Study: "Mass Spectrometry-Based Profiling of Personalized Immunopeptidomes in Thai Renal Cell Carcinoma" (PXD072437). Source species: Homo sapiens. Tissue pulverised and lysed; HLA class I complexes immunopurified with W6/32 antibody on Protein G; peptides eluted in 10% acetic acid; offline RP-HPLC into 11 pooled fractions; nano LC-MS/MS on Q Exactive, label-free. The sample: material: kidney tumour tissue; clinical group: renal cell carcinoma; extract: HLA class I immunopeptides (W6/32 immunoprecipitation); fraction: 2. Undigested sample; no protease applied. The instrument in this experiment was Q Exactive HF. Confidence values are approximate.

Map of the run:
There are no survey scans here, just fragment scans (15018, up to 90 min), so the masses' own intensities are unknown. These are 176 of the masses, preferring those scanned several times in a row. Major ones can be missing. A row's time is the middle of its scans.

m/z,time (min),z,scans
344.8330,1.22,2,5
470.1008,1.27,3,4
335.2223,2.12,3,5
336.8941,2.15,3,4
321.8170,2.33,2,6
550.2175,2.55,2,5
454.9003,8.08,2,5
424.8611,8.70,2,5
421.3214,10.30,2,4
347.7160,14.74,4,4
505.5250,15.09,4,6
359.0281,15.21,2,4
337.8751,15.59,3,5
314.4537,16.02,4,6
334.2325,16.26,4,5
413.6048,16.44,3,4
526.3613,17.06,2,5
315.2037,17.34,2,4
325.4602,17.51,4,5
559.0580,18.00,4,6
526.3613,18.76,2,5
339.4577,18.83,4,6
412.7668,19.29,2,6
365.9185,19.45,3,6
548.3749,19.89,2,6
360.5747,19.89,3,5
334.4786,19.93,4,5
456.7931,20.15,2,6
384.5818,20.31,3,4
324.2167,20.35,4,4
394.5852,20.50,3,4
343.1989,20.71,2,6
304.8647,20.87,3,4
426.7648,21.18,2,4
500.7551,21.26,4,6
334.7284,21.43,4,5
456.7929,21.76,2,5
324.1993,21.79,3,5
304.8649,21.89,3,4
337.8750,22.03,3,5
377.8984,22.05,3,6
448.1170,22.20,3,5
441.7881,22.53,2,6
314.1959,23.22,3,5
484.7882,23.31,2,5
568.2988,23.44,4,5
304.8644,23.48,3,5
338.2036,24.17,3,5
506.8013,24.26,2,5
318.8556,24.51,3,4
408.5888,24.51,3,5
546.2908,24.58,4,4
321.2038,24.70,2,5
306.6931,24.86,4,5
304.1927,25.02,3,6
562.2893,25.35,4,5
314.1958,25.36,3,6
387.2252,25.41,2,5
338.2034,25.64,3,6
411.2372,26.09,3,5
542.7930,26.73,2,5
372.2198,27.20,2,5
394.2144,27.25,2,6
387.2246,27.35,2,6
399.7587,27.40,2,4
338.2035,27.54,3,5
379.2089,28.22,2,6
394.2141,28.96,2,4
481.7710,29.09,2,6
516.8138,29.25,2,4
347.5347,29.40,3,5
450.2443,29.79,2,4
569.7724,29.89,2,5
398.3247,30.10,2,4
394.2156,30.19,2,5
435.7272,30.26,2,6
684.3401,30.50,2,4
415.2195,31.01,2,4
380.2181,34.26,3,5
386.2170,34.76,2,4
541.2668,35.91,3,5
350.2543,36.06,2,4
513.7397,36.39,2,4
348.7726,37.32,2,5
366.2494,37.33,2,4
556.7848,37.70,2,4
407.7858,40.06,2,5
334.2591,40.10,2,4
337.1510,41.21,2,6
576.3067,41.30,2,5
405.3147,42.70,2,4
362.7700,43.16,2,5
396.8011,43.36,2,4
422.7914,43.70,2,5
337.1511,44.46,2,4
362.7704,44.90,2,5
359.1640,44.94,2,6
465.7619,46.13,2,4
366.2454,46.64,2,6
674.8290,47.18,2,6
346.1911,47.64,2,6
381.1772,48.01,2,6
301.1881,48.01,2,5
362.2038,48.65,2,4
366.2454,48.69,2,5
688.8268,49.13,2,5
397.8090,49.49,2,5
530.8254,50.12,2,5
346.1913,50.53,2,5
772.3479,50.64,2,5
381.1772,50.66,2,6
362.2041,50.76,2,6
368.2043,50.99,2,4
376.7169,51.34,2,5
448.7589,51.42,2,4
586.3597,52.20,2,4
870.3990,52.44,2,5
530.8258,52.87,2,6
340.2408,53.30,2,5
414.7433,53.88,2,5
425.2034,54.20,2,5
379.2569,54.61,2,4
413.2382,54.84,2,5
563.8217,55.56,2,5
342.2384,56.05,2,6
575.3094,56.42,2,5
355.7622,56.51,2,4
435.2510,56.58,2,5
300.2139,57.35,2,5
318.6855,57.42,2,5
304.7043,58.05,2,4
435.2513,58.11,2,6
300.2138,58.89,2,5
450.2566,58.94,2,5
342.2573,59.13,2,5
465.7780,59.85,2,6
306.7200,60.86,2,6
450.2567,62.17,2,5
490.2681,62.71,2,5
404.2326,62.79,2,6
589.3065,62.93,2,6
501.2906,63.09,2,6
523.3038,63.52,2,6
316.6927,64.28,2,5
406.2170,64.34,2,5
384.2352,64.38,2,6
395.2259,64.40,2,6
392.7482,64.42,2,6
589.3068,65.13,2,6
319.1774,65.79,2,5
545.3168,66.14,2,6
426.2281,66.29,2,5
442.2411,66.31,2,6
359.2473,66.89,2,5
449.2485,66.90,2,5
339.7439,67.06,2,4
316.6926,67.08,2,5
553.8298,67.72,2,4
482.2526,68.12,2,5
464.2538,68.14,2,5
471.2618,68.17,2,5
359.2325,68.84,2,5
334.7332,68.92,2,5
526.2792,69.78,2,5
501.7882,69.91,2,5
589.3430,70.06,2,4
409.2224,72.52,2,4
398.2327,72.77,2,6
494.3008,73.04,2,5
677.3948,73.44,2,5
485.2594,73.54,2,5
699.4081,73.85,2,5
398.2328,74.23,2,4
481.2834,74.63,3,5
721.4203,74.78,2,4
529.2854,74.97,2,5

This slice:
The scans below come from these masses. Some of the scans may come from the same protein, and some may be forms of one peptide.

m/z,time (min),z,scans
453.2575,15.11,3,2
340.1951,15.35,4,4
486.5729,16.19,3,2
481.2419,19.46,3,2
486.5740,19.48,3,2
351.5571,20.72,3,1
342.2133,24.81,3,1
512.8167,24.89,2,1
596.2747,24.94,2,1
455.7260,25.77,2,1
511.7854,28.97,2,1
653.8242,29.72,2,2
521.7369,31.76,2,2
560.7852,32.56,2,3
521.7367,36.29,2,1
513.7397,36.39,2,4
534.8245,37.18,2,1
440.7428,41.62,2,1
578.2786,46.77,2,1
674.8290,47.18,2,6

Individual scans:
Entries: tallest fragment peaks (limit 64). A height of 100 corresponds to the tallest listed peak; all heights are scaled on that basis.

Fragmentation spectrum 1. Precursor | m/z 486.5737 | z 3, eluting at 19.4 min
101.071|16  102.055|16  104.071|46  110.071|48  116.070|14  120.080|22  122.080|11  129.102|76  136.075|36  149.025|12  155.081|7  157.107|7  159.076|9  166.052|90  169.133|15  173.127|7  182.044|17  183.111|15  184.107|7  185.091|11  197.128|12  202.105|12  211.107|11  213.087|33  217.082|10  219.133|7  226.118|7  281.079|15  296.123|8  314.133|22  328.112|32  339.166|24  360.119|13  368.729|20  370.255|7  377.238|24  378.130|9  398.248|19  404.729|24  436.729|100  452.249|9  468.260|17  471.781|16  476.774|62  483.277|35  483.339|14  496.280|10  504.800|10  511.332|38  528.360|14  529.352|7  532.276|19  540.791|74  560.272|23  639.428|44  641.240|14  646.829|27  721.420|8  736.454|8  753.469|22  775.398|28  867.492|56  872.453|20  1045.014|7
Peak identities:
ion	m/z
y(1) +M[Oxidation]	166.052
y(2) +D	281.079
y(3) +P	378.130
b(3) +RQI	398.248
b(4) +L	511.332
b(5) +K	639.428
b(6) +N	753.469
b(6)^2	377.238
b(8)^2 +PD	483.277
b(9)^2 +D	540.791
b(11)^2 +PD	646.829
y(1)-64	102.055
y(2)-64	217.082
y(3)-64	314.133
y(3)-18	360.119
y(6)-64	641.240
b(6)-17^2	368.729
b(9)-17^2	532.276
a(3)	370.255
a(4)	483.339
PDD internal	328.112
immonium Q	101.071
Sequence: RQILKNPDDPDM[Oxidation]
P(correct): 0.99

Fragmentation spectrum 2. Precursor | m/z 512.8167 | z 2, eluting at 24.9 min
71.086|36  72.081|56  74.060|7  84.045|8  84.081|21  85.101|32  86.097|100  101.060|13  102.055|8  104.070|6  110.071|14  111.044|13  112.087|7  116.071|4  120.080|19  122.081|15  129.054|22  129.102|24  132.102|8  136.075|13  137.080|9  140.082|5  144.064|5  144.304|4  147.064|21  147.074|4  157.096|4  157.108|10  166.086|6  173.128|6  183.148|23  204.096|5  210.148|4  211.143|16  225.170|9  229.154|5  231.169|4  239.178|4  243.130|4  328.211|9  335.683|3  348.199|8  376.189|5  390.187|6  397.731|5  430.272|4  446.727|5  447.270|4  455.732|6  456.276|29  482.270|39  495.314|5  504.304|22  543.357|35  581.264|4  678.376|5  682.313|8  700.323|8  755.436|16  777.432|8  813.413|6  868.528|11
Peak identities:
ion	m/z
y(1) +L	132.102
y(2) +V	231.169
y(5) +GRV	543.357
y(7) +PD	755.436
y(8) +L	868.528
b(4)	482.270
b(6)^2 +GR	348.199
b(7)^2 +V	397.731
b(8)^2 +V	447.270
b(7)-17	777.432
prec-17^2	504.304
immonium V	72.081
immonium L/I	86.097
immonium R-17	112.087
Sequence: RLPDGRVVL
P(correct): 0.99

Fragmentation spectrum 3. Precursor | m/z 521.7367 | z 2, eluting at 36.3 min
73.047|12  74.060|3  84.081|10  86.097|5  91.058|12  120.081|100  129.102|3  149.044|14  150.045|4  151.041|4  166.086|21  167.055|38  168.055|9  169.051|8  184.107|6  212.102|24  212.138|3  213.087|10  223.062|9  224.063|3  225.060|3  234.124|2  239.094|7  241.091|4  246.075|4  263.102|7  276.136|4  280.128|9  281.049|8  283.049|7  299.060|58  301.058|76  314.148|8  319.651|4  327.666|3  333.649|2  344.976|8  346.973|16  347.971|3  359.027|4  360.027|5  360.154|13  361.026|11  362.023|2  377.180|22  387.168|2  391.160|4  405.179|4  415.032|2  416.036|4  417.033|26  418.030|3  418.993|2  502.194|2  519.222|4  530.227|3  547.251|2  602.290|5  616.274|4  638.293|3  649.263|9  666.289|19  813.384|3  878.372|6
Peak identities:
ion	m/z
y(1) +F	166.086
y(2) +N	280.128
y(3) +P	377.180
y(5) +NF	638.293
b(2) +M[Oxidation]K	276.136
b(3) +E	405.179
b(4) +N	519.222
b(5) +F	666.289
b(5)^2	333.649
y(2)-17	263.102
y(3)-17	360.154
b(2)-64	212.138
b(3)-18	387.168
b(4)-17	502.194
b(5)-64	602.290
b(5)-17	649.263
b(7)-64	813.384
ENF internal	391.160
immonium K-17	84.081
immonium F	120.081
Sequence: M[Oxidation]KENFPNF
P(correct): 0.99

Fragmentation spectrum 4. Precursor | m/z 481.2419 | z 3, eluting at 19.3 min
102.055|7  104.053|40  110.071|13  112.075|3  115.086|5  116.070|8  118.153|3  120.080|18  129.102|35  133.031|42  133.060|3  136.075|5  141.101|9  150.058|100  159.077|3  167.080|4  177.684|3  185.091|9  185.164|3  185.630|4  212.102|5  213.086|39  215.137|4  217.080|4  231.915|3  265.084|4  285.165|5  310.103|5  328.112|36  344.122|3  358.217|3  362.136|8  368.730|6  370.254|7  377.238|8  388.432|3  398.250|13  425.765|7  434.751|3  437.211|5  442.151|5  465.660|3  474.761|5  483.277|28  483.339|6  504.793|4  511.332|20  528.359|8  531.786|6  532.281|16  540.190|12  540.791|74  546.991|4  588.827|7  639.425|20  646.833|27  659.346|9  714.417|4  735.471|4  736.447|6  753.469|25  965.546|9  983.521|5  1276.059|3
Against scan 1, the neutral mass is about 16.00 Da lighter. Recurring here: that scan's b(3), b(4), b(5), b(6), b(6)^2, b(8)^2, b(9)^2 and b(11)^2. Shifted by that mass: scan 1's y(1) to 150.058, y(2) to 265.084, y(3) to 362.136.
Peak identities:
ion	m/z
y(1) +M	150.058
y(2) +D	265.084
y(3) +P	362.136
b(2) +RQ	285.165
b(3) +I	398.250
b(4) +L	511.332
b(5) +K	639.425
b(6) +N	753.469
b(6)^2	377.238
b(7)^2 +P	425.765
b(8) +D	965.546
b(8)^2	483.277
b(9)^2 +D	540.791
b(11)^2 +PD	646.833
y(3)-18	344.122
b(6)-17	736.447
b(8)-17^2	474.761
b(9)-18^2	531.786
b(9)-17^2	532.281
a(3)	370.254
a(4)	483.339
PD-28 internal	185.091
NP internal	212.102
PD internal	213.086
PDD internal	328.112
NPDD internal	442.151
PDDPD internal	540.190
immonium M	104.053
Sequence: RQILKNPDDPDM
P(correct): 0.99

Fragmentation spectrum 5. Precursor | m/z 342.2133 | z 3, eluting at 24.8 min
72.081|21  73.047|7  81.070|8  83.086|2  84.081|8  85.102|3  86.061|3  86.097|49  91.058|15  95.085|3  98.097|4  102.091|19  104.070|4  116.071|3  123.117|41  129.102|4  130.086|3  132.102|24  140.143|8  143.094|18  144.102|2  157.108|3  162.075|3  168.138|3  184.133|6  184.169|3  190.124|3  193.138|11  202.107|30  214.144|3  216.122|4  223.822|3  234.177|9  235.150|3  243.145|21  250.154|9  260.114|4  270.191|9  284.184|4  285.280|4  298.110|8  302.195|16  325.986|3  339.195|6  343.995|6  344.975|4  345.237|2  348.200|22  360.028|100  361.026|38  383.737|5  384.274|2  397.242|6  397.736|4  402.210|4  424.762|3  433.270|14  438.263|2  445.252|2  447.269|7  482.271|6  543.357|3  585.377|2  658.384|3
The same neutral mass as scan 2, in a different charge state and at about the same time. Shared peaks include that scan's b(4), b(6)^2, b(7)^2, b(8)^2, y(1) and y(5).
Peak identities:
ion	m/z
y(1) +L	132.102
y(5)	543.357
y(6) +D	658.384
b(2) +RL	270.191
b(4) +PD	482.271
b(6)^2 +GR	348.200
b(7)^2 +V	397.736
b(8)^2 +V	447.269
b(6)-18^2	339.195
b(8)-18^2	438.263
immonium V	72.081
immonium L/I	86.097
Sequence: RLPDGRVVL
P(correct): 0.99

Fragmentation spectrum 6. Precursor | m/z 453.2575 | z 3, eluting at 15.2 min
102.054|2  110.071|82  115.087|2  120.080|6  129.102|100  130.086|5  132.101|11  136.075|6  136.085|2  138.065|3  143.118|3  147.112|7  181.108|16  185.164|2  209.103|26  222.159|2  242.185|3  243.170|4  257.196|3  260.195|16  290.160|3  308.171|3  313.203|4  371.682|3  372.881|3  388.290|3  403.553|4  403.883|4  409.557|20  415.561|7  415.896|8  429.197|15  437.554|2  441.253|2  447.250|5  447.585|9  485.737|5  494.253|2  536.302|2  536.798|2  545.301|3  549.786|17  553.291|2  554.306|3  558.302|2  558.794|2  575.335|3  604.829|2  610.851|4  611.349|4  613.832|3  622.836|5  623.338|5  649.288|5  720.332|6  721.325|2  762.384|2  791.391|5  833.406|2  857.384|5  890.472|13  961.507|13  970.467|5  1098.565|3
Peak identities:
ion	m/z
y(1) +L	132.101
y(2) +K	260.195
y(3) +K	388.290
y(9)^2	575.335
y(10)^2 +A	610.851
b(2) +HA	209.103
b(3) +V	308.171
b(6)^2 +YRD	371.682
b(7) +D	857.384
b(7)^2	429.197
b(8) +L	970.467
b(8)^2	485.737
b(9) +K	1098.565
b(9)^2	549.786
b(10)^2 +K	613.832
y(2)-18	242.185
y(2)-17	243.170
b(3)-18	290.160
b(10)-18^2	604.829
a(2)	181.108
prec-18^3	447.250
prec-17^3	447.585
KK internal	257.196
immonium H	110.071
immonium Y	136.075
y(10)^2 iso1	611.349
Sequence: HAVYRDDLKKL
P(correct): 0.99

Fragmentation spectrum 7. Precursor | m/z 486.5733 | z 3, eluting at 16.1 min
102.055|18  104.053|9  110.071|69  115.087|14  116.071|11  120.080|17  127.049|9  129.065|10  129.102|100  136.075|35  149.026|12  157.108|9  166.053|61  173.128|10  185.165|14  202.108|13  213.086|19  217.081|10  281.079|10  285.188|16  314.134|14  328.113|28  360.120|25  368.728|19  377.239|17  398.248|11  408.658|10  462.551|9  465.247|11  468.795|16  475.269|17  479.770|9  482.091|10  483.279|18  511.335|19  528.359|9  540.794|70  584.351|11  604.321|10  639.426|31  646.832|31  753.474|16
The same precursor as scan 1, but 3 min earlier. Shared peaks include scan 1's b(5), b(6), b(6)^2, b(8)^2, b(9)^2, b(11)^2, y(1) and y(2).
Peak identities:
ion	m/z
y(1) +M[Oxidation]	166.053
y(2) +D	281.079
b(3) +RQI	398.248
b(4) +L	511.335
b(5) +K	639.426
b(6) +N	753.474
b(6)^2	377.239
b(8)^2 +PD	483.279
b(9)^2 +D	540.794
b(11)^2 +PD	646.832
y(1)-64	102.055
y(2)-64	217.081
y(3)-64	314.134
y(3)-18	360.120
b(6)-17^2	368.728
PDD internal	328.113
immonium M	104.053
Sequence: RQILKNPDDPDM[Oxidation]
P(correct): 0.99

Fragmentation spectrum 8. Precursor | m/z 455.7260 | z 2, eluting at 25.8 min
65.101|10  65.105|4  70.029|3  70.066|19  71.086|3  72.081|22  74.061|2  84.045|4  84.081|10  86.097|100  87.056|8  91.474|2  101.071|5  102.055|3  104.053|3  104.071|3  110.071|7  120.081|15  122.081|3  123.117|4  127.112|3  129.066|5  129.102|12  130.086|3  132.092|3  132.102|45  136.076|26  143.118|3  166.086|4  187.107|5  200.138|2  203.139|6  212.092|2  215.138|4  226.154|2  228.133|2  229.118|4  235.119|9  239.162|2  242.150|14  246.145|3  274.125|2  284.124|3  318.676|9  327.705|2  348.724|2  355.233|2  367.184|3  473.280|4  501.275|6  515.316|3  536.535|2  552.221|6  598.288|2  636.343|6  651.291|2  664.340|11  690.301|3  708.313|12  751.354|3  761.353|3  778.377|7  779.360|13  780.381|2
Peak identities:
ion	m/z
y(1) +L	132.102
y(2) +A	203.139
b(2) +HP	235.119
b(5) +GEM	552.221
b(6) +V	651.291
b(7) +G	708.313
y(3)-18	242.150
b(7)-18	690.301
GA-28 internal	101.071
GA internal	129.066
VGA internal	228.133
PGE internal	284.124
immonium P	70.066
immonium V	72.081
immonium E-18	84.045
immonium L/I	86.097
immonium E	102.055
immonium M	104.053
immonium H	110.071
Sequence: HPGEMVGAL
P(correct): 0.98

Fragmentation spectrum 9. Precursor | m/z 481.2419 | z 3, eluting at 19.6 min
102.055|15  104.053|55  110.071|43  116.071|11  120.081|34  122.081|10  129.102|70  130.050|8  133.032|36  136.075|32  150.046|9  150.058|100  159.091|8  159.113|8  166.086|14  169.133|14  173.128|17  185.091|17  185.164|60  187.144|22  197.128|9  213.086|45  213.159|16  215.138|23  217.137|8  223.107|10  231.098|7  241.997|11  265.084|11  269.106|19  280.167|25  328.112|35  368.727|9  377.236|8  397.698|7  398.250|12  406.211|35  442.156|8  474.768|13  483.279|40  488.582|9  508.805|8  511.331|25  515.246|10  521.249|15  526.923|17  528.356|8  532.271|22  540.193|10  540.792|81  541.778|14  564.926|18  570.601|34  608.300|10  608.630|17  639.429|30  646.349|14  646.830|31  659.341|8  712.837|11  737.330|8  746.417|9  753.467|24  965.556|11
The same precursor as scan 4 and at about the same time. The peaks in common include that scan's b(6), b(6)^2, b(8), b(8)^2, b(9)^2, b(11)^2, y(1) and y(2).
Peak identities:
ion	m/z
y(1) +M	150.058
y(2) +D	265.084
b(3) +RQI	398.250
b(4) +L	511.331
b(5) +K	639.429
b(6) +N	753.467
b(6)^2	377.236
b(8) +PD	965.556
b(8)^2	483.279
b(9)^2 +D	540.792
b(11)^2 +PD	646.830
b(6)-17^2	368.727
b(8)-17^2	474.768
b(9)-17^2	532.271
PDD internal	328.112
NPDD internal	442.156
PDDPD internal	540.193
immonium M	104.053
Sequence: RQILKNPDDPDM
P(correct): 0.99

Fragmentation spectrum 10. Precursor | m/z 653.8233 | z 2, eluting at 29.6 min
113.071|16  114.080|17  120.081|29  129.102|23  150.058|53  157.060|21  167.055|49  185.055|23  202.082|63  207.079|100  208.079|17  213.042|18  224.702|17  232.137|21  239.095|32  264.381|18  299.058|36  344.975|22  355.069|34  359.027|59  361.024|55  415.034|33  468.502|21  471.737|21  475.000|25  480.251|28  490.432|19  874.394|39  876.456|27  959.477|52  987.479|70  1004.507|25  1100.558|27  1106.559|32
Peak identities:
ion	m/z
y(1) +M	150.058
y(2) +G	207.079
y(8)	876.456
y(9) +Q	1004.507
b(2) +SN	202.082
b(8)	874.394
b(9) +I	987.479
b(10) +I	1100.558
b(2)-17	185.055
Sequence: SNTQAERSIIGM
P(correct): 0.99

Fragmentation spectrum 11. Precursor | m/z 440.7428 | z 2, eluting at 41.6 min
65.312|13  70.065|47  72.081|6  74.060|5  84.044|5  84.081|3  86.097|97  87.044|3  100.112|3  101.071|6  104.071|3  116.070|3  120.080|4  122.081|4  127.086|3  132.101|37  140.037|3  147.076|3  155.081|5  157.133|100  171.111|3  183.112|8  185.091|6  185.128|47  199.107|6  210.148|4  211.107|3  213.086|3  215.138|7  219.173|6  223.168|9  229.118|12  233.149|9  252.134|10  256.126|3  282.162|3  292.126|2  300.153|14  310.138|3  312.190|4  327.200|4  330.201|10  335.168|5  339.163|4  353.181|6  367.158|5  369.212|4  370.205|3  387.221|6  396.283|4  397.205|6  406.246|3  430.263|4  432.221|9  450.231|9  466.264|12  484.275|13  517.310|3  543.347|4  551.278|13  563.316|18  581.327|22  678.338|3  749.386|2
Peak identities:
ion	m/z
y(1) +L	132.101
y(2) +T	233.149
y(3) +P	330.201
y(4) +G	387.221
y(5) +P	484.275
y(6) +P	581.327
b(2) +AL	185.128
b(3) +D	300.153
b(4) +P	397.205
b(6) +PG	551.278
b(8) +PT	749.386
y(2)-18	215.138
y(3)-18	312.190
y(4)-18	369.212
y(5)-18	466.264
y(6)-18	563.316
y(7)-18	678.338
a(2)	157.133
prec-17^2	432.221
PG-28 internal	127.086
PG internal	155.081
PT-28 internal	171.111
DP-28 internal	185.091
PT internal	199.107
DP internal	213.086
LD internal	229.118
PPG internal	252.134
GPT internal	256.126
DPP internal	310.138
PGPT internal	353.181
DPPG internal	367.158
PPGPT internal	450.231
immonium P	70.065
immonium T	74.060
immonium L/I	86.097
Sequence: ALDPPGPTL
P(correct): 0.99

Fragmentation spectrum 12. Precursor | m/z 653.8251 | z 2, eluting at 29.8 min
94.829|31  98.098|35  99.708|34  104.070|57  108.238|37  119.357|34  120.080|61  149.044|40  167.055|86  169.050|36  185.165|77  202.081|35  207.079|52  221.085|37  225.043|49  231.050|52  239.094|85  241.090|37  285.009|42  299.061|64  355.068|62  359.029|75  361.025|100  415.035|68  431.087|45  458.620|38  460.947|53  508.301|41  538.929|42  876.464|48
Same precursor as scan 10 and at about the same time. Recurring here: that scan's b(2), y(2) and y(8).
Peak identities:
ion	m/z
y(2) +GM	207.079
y(8)	876.464
b(2) +SN	202.081
Sequence: SNTQAERSIIGM
P(correct): 0.90

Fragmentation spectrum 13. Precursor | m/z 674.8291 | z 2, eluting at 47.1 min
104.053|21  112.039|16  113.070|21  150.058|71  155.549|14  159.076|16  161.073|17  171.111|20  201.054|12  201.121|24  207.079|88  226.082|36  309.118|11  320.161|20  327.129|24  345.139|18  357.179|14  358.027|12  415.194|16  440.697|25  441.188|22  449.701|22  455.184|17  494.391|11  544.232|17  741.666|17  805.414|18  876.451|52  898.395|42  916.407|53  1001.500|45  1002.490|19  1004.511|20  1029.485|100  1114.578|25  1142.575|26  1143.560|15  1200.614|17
Compared with scan 10, the neutral mass is about 42.01 Da heavier. Shared peaks include scan 10's y(1), y(2), y(8) and y(9). Moved by the same mass: that scan's b(8) to 916.407, b(9) to 1029.485, b(10) to 1142.575.
Peak identities:
ion	m/z
y(1) +M	150.058
y(2) +G	207.079
y(3) +I	320.161
y(7)	805.414
y(8) +A	876.451
y(9) +Q	1004.511
b(3) +[Acetyl]-SNT	345.139
b(5) +QA	544.232
b(7)^2 +ER	415.194
b(8) +S	916.407
b(9) +I	1029.485
b(10) +I	1142.575
b(2)-18	226.082
b(3)-18	327.129
b(4)-18	455.184
b(8)-18	898.395
b(8)-18^2	449.701
a(9)	1001.500
a(10)	1114.578
IG internal	171.111
SI internal	201.121
immonium M	104.053
Sequence: [Acetyl]-SNTQAERSIIGM
P(correct): 0.99

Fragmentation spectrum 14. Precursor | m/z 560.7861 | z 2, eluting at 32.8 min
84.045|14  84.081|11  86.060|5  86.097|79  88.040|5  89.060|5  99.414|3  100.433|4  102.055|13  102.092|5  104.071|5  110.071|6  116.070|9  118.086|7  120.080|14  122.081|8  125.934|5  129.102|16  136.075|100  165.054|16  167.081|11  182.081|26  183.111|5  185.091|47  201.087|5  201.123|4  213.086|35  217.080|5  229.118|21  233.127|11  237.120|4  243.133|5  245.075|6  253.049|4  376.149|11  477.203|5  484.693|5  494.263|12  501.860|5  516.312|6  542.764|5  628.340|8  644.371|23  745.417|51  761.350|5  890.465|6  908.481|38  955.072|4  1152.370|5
Peak identities:
ion	m/z
y(1) +V	118.086
y(4) +RIE	516.312
y(5) +Q	644.371
y(6) +T	745.417
y(7) +Y	908.481
b(2) +DP	213.086
b(3) +Y	376.149
b(6) +TQR	761.350
y(2)-18	229.118
y(7)-18	890.465
y(8)-18^2	494.263
a(1)	88.040
a(2)	185.091
IE internal	243.133
immonium E-18	84.045
immonium L/I	86.097
immonium E	102.055
immonium Y	136.075
Sequence: DPYTQRIEV
P(correct): 0.99

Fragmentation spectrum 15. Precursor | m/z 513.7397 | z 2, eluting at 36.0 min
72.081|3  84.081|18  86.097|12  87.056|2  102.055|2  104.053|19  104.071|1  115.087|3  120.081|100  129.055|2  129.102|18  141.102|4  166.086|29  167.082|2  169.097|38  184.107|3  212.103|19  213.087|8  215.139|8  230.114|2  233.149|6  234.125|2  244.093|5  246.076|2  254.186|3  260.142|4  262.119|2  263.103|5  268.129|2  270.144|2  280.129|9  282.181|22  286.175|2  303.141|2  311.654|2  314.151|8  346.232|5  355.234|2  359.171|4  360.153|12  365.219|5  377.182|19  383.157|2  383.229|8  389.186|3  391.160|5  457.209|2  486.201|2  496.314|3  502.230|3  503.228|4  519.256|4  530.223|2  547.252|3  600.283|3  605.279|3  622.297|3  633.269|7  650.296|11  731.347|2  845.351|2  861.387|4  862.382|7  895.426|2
Compared with scan 3, the neutral mass is about 15.99 Da lighter. Shared peaks include that scan's y(1), y(2) and y(3). Moved by the same mass: scan 3's b(2) to 260.142, b(3) to 389.186, b(4) to 503.228, b(5) to 650.296.
Peak identities:
ion	m/z
y(1) +F	166.086
y(2) +N	280.129
y(3) +P	377.182
y(7)	895.426
b(2) +MK	260.142
b(3) +E	389.186
b(4) +N	503.228
b(5) +F	650.296
b(7) +PN	861.387
y(2)-18	262.119
y(2)-17	263.103
y(3)-18	359.171
y(3)-17	360.153
b(4)-17	486.201
b(5)-17	633.269
a(5)	622.297
PN-28 internal	184.107
PN internal	212.103
EN internal	244.093
ENF internal	391.160
KENF internal	519.256
immonium K-17	84.081
immonium N	87.056
immonium E	102.055
immonium M	104.053
immonium F	120.081
Sequence: MKENFPNF
P(correct): 0.99

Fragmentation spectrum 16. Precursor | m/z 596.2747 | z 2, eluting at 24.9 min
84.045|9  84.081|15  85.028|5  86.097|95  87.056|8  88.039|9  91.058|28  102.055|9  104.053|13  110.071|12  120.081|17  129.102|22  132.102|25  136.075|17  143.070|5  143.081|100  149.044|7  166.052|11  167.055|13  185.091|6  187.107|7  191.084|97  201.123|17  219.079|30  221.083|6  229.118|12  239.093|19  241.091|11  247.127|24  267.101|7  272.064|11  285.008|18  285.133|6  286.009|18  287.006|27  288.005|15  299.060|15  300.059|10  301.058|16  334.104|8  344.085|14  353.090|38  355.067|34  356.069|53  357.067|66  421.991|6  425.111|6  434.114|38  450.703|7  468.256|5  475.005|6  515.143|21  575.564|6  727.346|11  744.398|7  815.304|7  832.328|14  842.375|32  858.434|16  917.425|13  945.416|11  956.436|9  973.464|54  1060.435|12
Peak identities:
ion	m/z
y(1) +L	132.102
y(2) +D	247.127
y(6)	744.398
y(7) +N	858.434
y(8) +D	973.464
b(2) +SM	219.079
b(3) +D	334.104
b(7)	832.328
b(8) +L	945.416
b(9) +D	1060.435
y(2)-18	229.118
y(8)-17	956.436
b(7)-17	815.304
a(2)	191.084
a(8)	917.425
immonium L/I	86.097
immonium N	87.056
immonium D	88.039
immonium M	104.053
Sequence: SMDNNRNLDL
P(correct): 0.99

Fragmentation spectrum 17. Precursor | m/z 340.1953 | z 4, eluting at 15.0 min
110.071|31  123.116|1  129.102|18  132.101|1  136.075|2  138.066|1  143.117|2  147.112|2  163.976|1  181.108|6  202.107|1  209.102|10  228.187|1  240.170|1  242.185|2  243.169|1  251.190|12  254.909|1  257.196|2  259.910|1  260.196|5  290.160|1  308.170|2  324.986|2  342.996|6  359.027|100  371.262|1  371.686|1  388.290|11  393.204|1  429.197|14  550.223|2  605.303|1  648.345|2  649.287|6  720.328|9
Same neutral mass as scan 6, at another charge and at about the same time. Shared peaks include scan 6's b(2), b(3), b(6)^2, b(7)^2, y(1), y(2) and y(3).
Peak identities:
ion	m/z
y(1) +L	132.101
y(2) +K	260.196
y(3) +K	388.290
y(4)^2 +L	251.190
b(2) +HA	209.102
b(3) +V	308.170
b(6)^2 +YRD	371.686
b(7)^2 +D	429.197
y(2)-18	242.185
y(2)-17	243.169
y(3)-17	371.262
b(3)-18	290.160
a(2)	181.108
YRDD internal	550.223
immonium H	110.071
immonium Y	136.075
Sequence: HAVYRDDLKKL
P(correct): 0.99

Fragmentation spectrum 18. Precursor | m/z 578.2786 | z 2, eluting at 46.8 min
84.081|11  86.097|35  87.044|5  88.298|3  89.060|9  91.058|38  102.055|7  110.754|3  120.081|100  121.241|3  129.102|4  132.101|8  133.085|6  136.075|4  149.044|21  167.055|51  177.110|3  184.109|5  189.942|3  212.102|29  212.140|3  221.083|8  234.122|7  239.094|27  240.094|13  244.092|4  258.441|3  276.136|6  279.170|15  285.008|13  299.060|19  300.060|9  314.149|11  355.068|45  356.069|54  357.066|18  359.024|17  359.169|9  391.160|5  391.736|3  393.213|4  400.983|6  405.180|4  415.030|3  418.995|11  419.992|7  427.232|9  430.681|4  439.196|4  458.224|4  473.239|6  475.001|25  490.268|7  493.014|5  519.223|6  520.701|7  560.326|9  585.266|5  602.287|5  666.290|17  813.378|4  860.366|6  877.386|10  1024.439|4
Relative to scan 3, the neutral mass is about 113.08 Da heavier. Shared peaks include scan 3's b(2), b(3), b(4) and b(5). Shifted by that mass: scan 3's y(1) to 279.170 (y(2) here), y(2) to 393.213 (y(3) here), y(3) to 490.268 (y(4) here).
Peak identities:
ion	m/z
y(1) +L	132.101
y(2) +F	279.170
y(3) +N	393.213
y(4) +P	490.268
b(2) +M[Oxidation]K	276.136
b(3) +E	405.180
b(4) +N	519.223
b(5) +F	666.290
b(7) +PN	877.386
b(7)^2	439.196
y(4)-17	473.239
b(2)-64	212.140
b(5)-64	602.287
b(7)-17	860.366
b(7)-17^2	430.681
NFP internal	359.169
ENF internal	391.160
immonium K-17	84.081
immonium L/I	86.097
immonium E	102.055
immonium F	120.081
Sequence: M[Oxidation]KENFPNFL
P(correct): 0.99

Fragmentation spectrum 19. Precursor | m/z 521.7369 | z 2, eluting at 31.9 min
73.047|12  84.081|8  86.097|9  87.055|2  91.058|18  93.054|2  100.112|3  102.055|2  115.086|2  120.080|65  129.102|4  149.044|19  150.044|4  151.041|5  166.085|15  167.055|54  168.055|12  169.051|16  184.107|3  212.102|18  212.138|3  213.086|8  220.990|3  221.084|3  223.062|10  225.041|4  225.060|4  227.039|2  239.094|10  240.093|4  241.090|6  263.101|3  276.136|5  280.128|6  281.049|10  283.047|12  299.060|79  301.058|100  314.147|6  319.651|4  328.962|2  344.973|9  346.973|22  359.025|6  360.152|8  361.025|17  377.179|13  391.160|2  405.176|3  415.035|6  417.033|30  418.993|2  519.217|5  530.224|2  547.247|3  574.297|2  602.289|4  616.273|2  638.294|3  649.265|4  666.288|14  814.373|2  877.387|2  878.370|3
Same precursor as scan 3, but 4 min earlier. The peaks in common include scan 3's b(2), b(3), b(4), b(5), y(1), y(2), y(3) and y(5).
Peak identities:
ion	m/z
y(1) +F	166.085
y(2) +N	280.128
y(3) +P	377.179
y(5) +NF	638.294
b(2) +M[Oxidation]K	276.136
b(3) +E	405.176
b(4) +N	519.217
b(5) +F	666.288
b(7) +PN	877.387
y(2)-17	263.101
y(3)-17	360.152
b(2)-64	212.138
b(5)-64	602.289
b(5)-17	649.265
ENF internal	391.160
immonium K-17	84.081
immonium N	87.055
immonium E	102.055
immonium F	120.080
Sequence: M[Oxidation]KENFPNF
P(correct): 0.99

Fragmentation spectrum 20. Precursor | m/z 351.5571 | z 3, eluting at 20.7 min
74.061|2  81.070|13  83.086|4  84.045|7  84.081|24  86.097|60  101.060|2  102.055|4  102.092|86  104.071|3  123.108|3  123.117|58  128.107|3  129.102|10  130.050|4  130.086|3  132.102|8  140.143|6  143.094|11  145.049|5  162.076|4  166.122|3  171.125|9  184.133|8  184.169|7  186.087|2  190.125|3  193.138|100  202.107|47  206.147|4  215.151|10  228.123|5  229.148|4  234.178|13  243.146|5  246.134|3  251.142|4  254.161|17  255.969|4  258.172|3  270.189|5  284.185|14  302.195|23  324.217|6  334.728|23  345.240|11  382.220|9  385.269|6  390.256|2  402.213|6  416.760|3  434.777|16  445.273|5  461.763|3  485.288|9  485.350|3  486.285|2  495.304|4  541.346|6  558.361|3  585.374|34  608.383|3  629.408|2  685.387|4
Peak identities:
ion	m/z
y(1) +L	132.102
y(4) +KNA	445.273
y(5) +L	558.361
b(2) +RP	254.161
b(3) +Q	382.220
b(4) +L	495.304
b(5) +L	608.383
b(7)-18^2	416.760
immonium Q-17	84.045
immonium K-17	84.081
immonium L/I	86.097
Sequence: RPQLLKNAL
P(correct): 0.70

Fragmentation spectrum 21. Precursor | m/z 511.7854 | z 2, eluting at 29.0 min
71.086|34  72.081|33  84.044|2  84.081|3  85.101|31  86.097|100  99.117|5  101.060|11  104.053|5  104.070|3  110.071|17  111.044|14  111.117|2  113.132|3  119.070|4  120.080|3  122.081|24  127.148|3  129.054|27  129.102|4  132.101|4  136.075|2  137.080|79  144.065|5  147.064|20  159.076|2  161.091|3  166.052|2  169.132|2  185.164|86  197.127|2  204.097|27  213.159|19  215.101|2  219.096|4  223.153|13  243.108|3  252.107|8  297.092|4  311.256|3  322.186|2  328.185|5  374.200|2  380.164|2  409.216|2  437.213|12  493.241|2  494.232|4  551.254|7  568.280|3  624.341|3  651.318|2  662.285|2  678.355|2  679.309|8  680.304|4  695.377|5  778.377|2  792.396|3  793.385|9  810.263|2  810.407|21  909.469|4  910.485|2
Peak identities:
ion	m/z
y(1) +L	132.101
y(3) +NQ	374.200
y(5) +IH	624.341
y(6) +A	695.377
y(7) +D	810.407
y(8) +V	909.469
b(2) +LV	213.159
b(3) +D	328.185
y(4)-17	494.232
y(6)-17	678.355
y(7)-18	792.396
y(7)-17	793.385
a(2)	185.164
VD internal	215.101
NQ internal	243.108
HN internal	252.107
AIH internal	322.186
HNQ internal	380.164
DAIH internal	437.213
immonium V	72.081
immonium Q-17	84.044
immonium L/I	86.097
immonium H	110.071
Sequence: LVDAIHNQL
P(correct): 0.99

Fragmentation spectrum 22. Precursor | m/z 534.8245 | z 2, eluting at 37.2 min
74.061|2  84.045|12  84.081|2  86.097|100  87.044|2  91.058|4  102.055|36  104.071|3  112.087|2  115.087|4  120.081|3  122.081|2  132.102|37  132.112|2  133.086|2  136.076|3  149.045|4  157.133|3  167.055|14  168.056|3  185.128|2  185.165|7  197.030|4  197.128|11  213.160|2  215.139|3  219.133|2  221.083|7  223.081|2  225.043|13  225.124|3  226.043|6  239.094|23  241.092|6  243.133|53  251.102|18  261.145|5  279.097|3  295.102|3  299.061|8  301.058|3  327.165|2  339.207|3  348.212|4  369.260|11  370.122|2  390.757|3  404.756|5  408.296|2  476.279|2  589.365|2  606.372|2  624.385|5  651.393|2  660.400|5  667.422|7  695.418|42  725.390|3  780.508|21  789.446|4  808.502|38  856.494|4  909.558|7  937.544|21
Peak identities:
ion	m/z
y(1) +L	132.102
y(2) +E	261.145
y(8)	856.494
b(2) +LV	213.160
b(3) +R	369.260
b(6) +PGT	624.385
b(7) +A	695.418
b(7)^2	348.212
b(8) +L	808.502
b(8)^2	404.756
b(9) +E	937.544
y(2)-18	243.133
b(6)-18	606.372
b(7)-18^2	339.207
a(2)	185.165
a(7)	667.422
a(8)	780.508
AL-28 internal	157.133
AL internal	185.128
PGTA internal	327.165
immonium T	74.061
immonium E-18	84.045
immonium L/I	86.097
immonium E	102.055
immonium R-17	112.087
Sequence: LVRPGTALEL
P(correct): 0.99

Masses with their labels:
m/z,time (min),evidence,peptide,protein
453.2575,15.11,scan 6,HAVYRDDLKKL,S100A8
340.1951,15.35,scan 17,HAVYRDDLKKL,S100A8
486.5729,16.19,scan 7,RQILKNPDDPDM[Oxidation],"FLG, a contaminant"
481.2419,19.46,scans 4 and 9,RQILKNPDDPDM,"FLG, a contaminant"
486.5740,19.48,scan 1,RQILKNPDDPDM[Oxidation],"FLG, a contaminant"
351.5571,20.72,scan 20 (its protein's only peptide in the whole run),RPQLLKNAL (uncertain),"HP1BP3, if the peptide is right (rests on one peptide)"
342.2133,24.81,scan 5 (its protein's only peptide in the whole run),RLPDGRVVL,IRF8 (rests on one peptide)
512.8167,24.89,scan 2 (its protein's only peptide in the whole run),RLPDGRVVL,IRF8 (rests on one peptide)
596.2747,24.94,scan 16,SMDNNRNLDL,"KRT6A (or a close relative), a contaminant"
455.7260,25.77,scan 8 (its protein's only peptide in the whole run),HPGEMVGAL,POLR2A (rests on one peptide)
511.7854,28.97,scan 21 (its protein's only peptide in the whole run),LVDAIHNQL,UFSP2 (rests on one peptide)
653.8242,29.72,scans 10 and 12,SNTQAERSIIGM,S100A7A (or a close relative)
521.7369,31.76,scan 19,M[Oxidation]KENFPNF,S100A7A (or a close relative)
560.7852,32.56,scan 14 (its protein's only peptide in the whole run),DPYTQRIEV,PAH (rests on one peptide)
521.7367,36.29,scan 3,M[Oxidation]KENFPNF,S100A7A (or a close relative)
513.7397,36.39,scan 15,MKENFPNF,S100A7A (or a close relative)
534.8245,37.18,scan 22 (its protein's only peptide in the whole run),LVRPGTALEL,DSP (rests on one peptide)
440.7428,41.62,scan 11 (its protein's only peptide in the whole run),ALDPPGPTL,ZC3H7B (rests on one peptide)
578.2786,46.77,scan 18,M[Oxidation]KENFPNFL,S100A7A (or a close relative)
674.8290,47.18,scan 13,[Acetyl]-SNTQAERSIIGM,S100A7A (or a close relative)

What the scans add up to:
- Scans 3, 10, 12, 13, 15, 18 and 19: 3 peptides of Protein S100-A7A (S100A7A, Q86SG5). These scans cover residues 2-13 and 36-44 of its 101 residues. Each could also come from a close relative.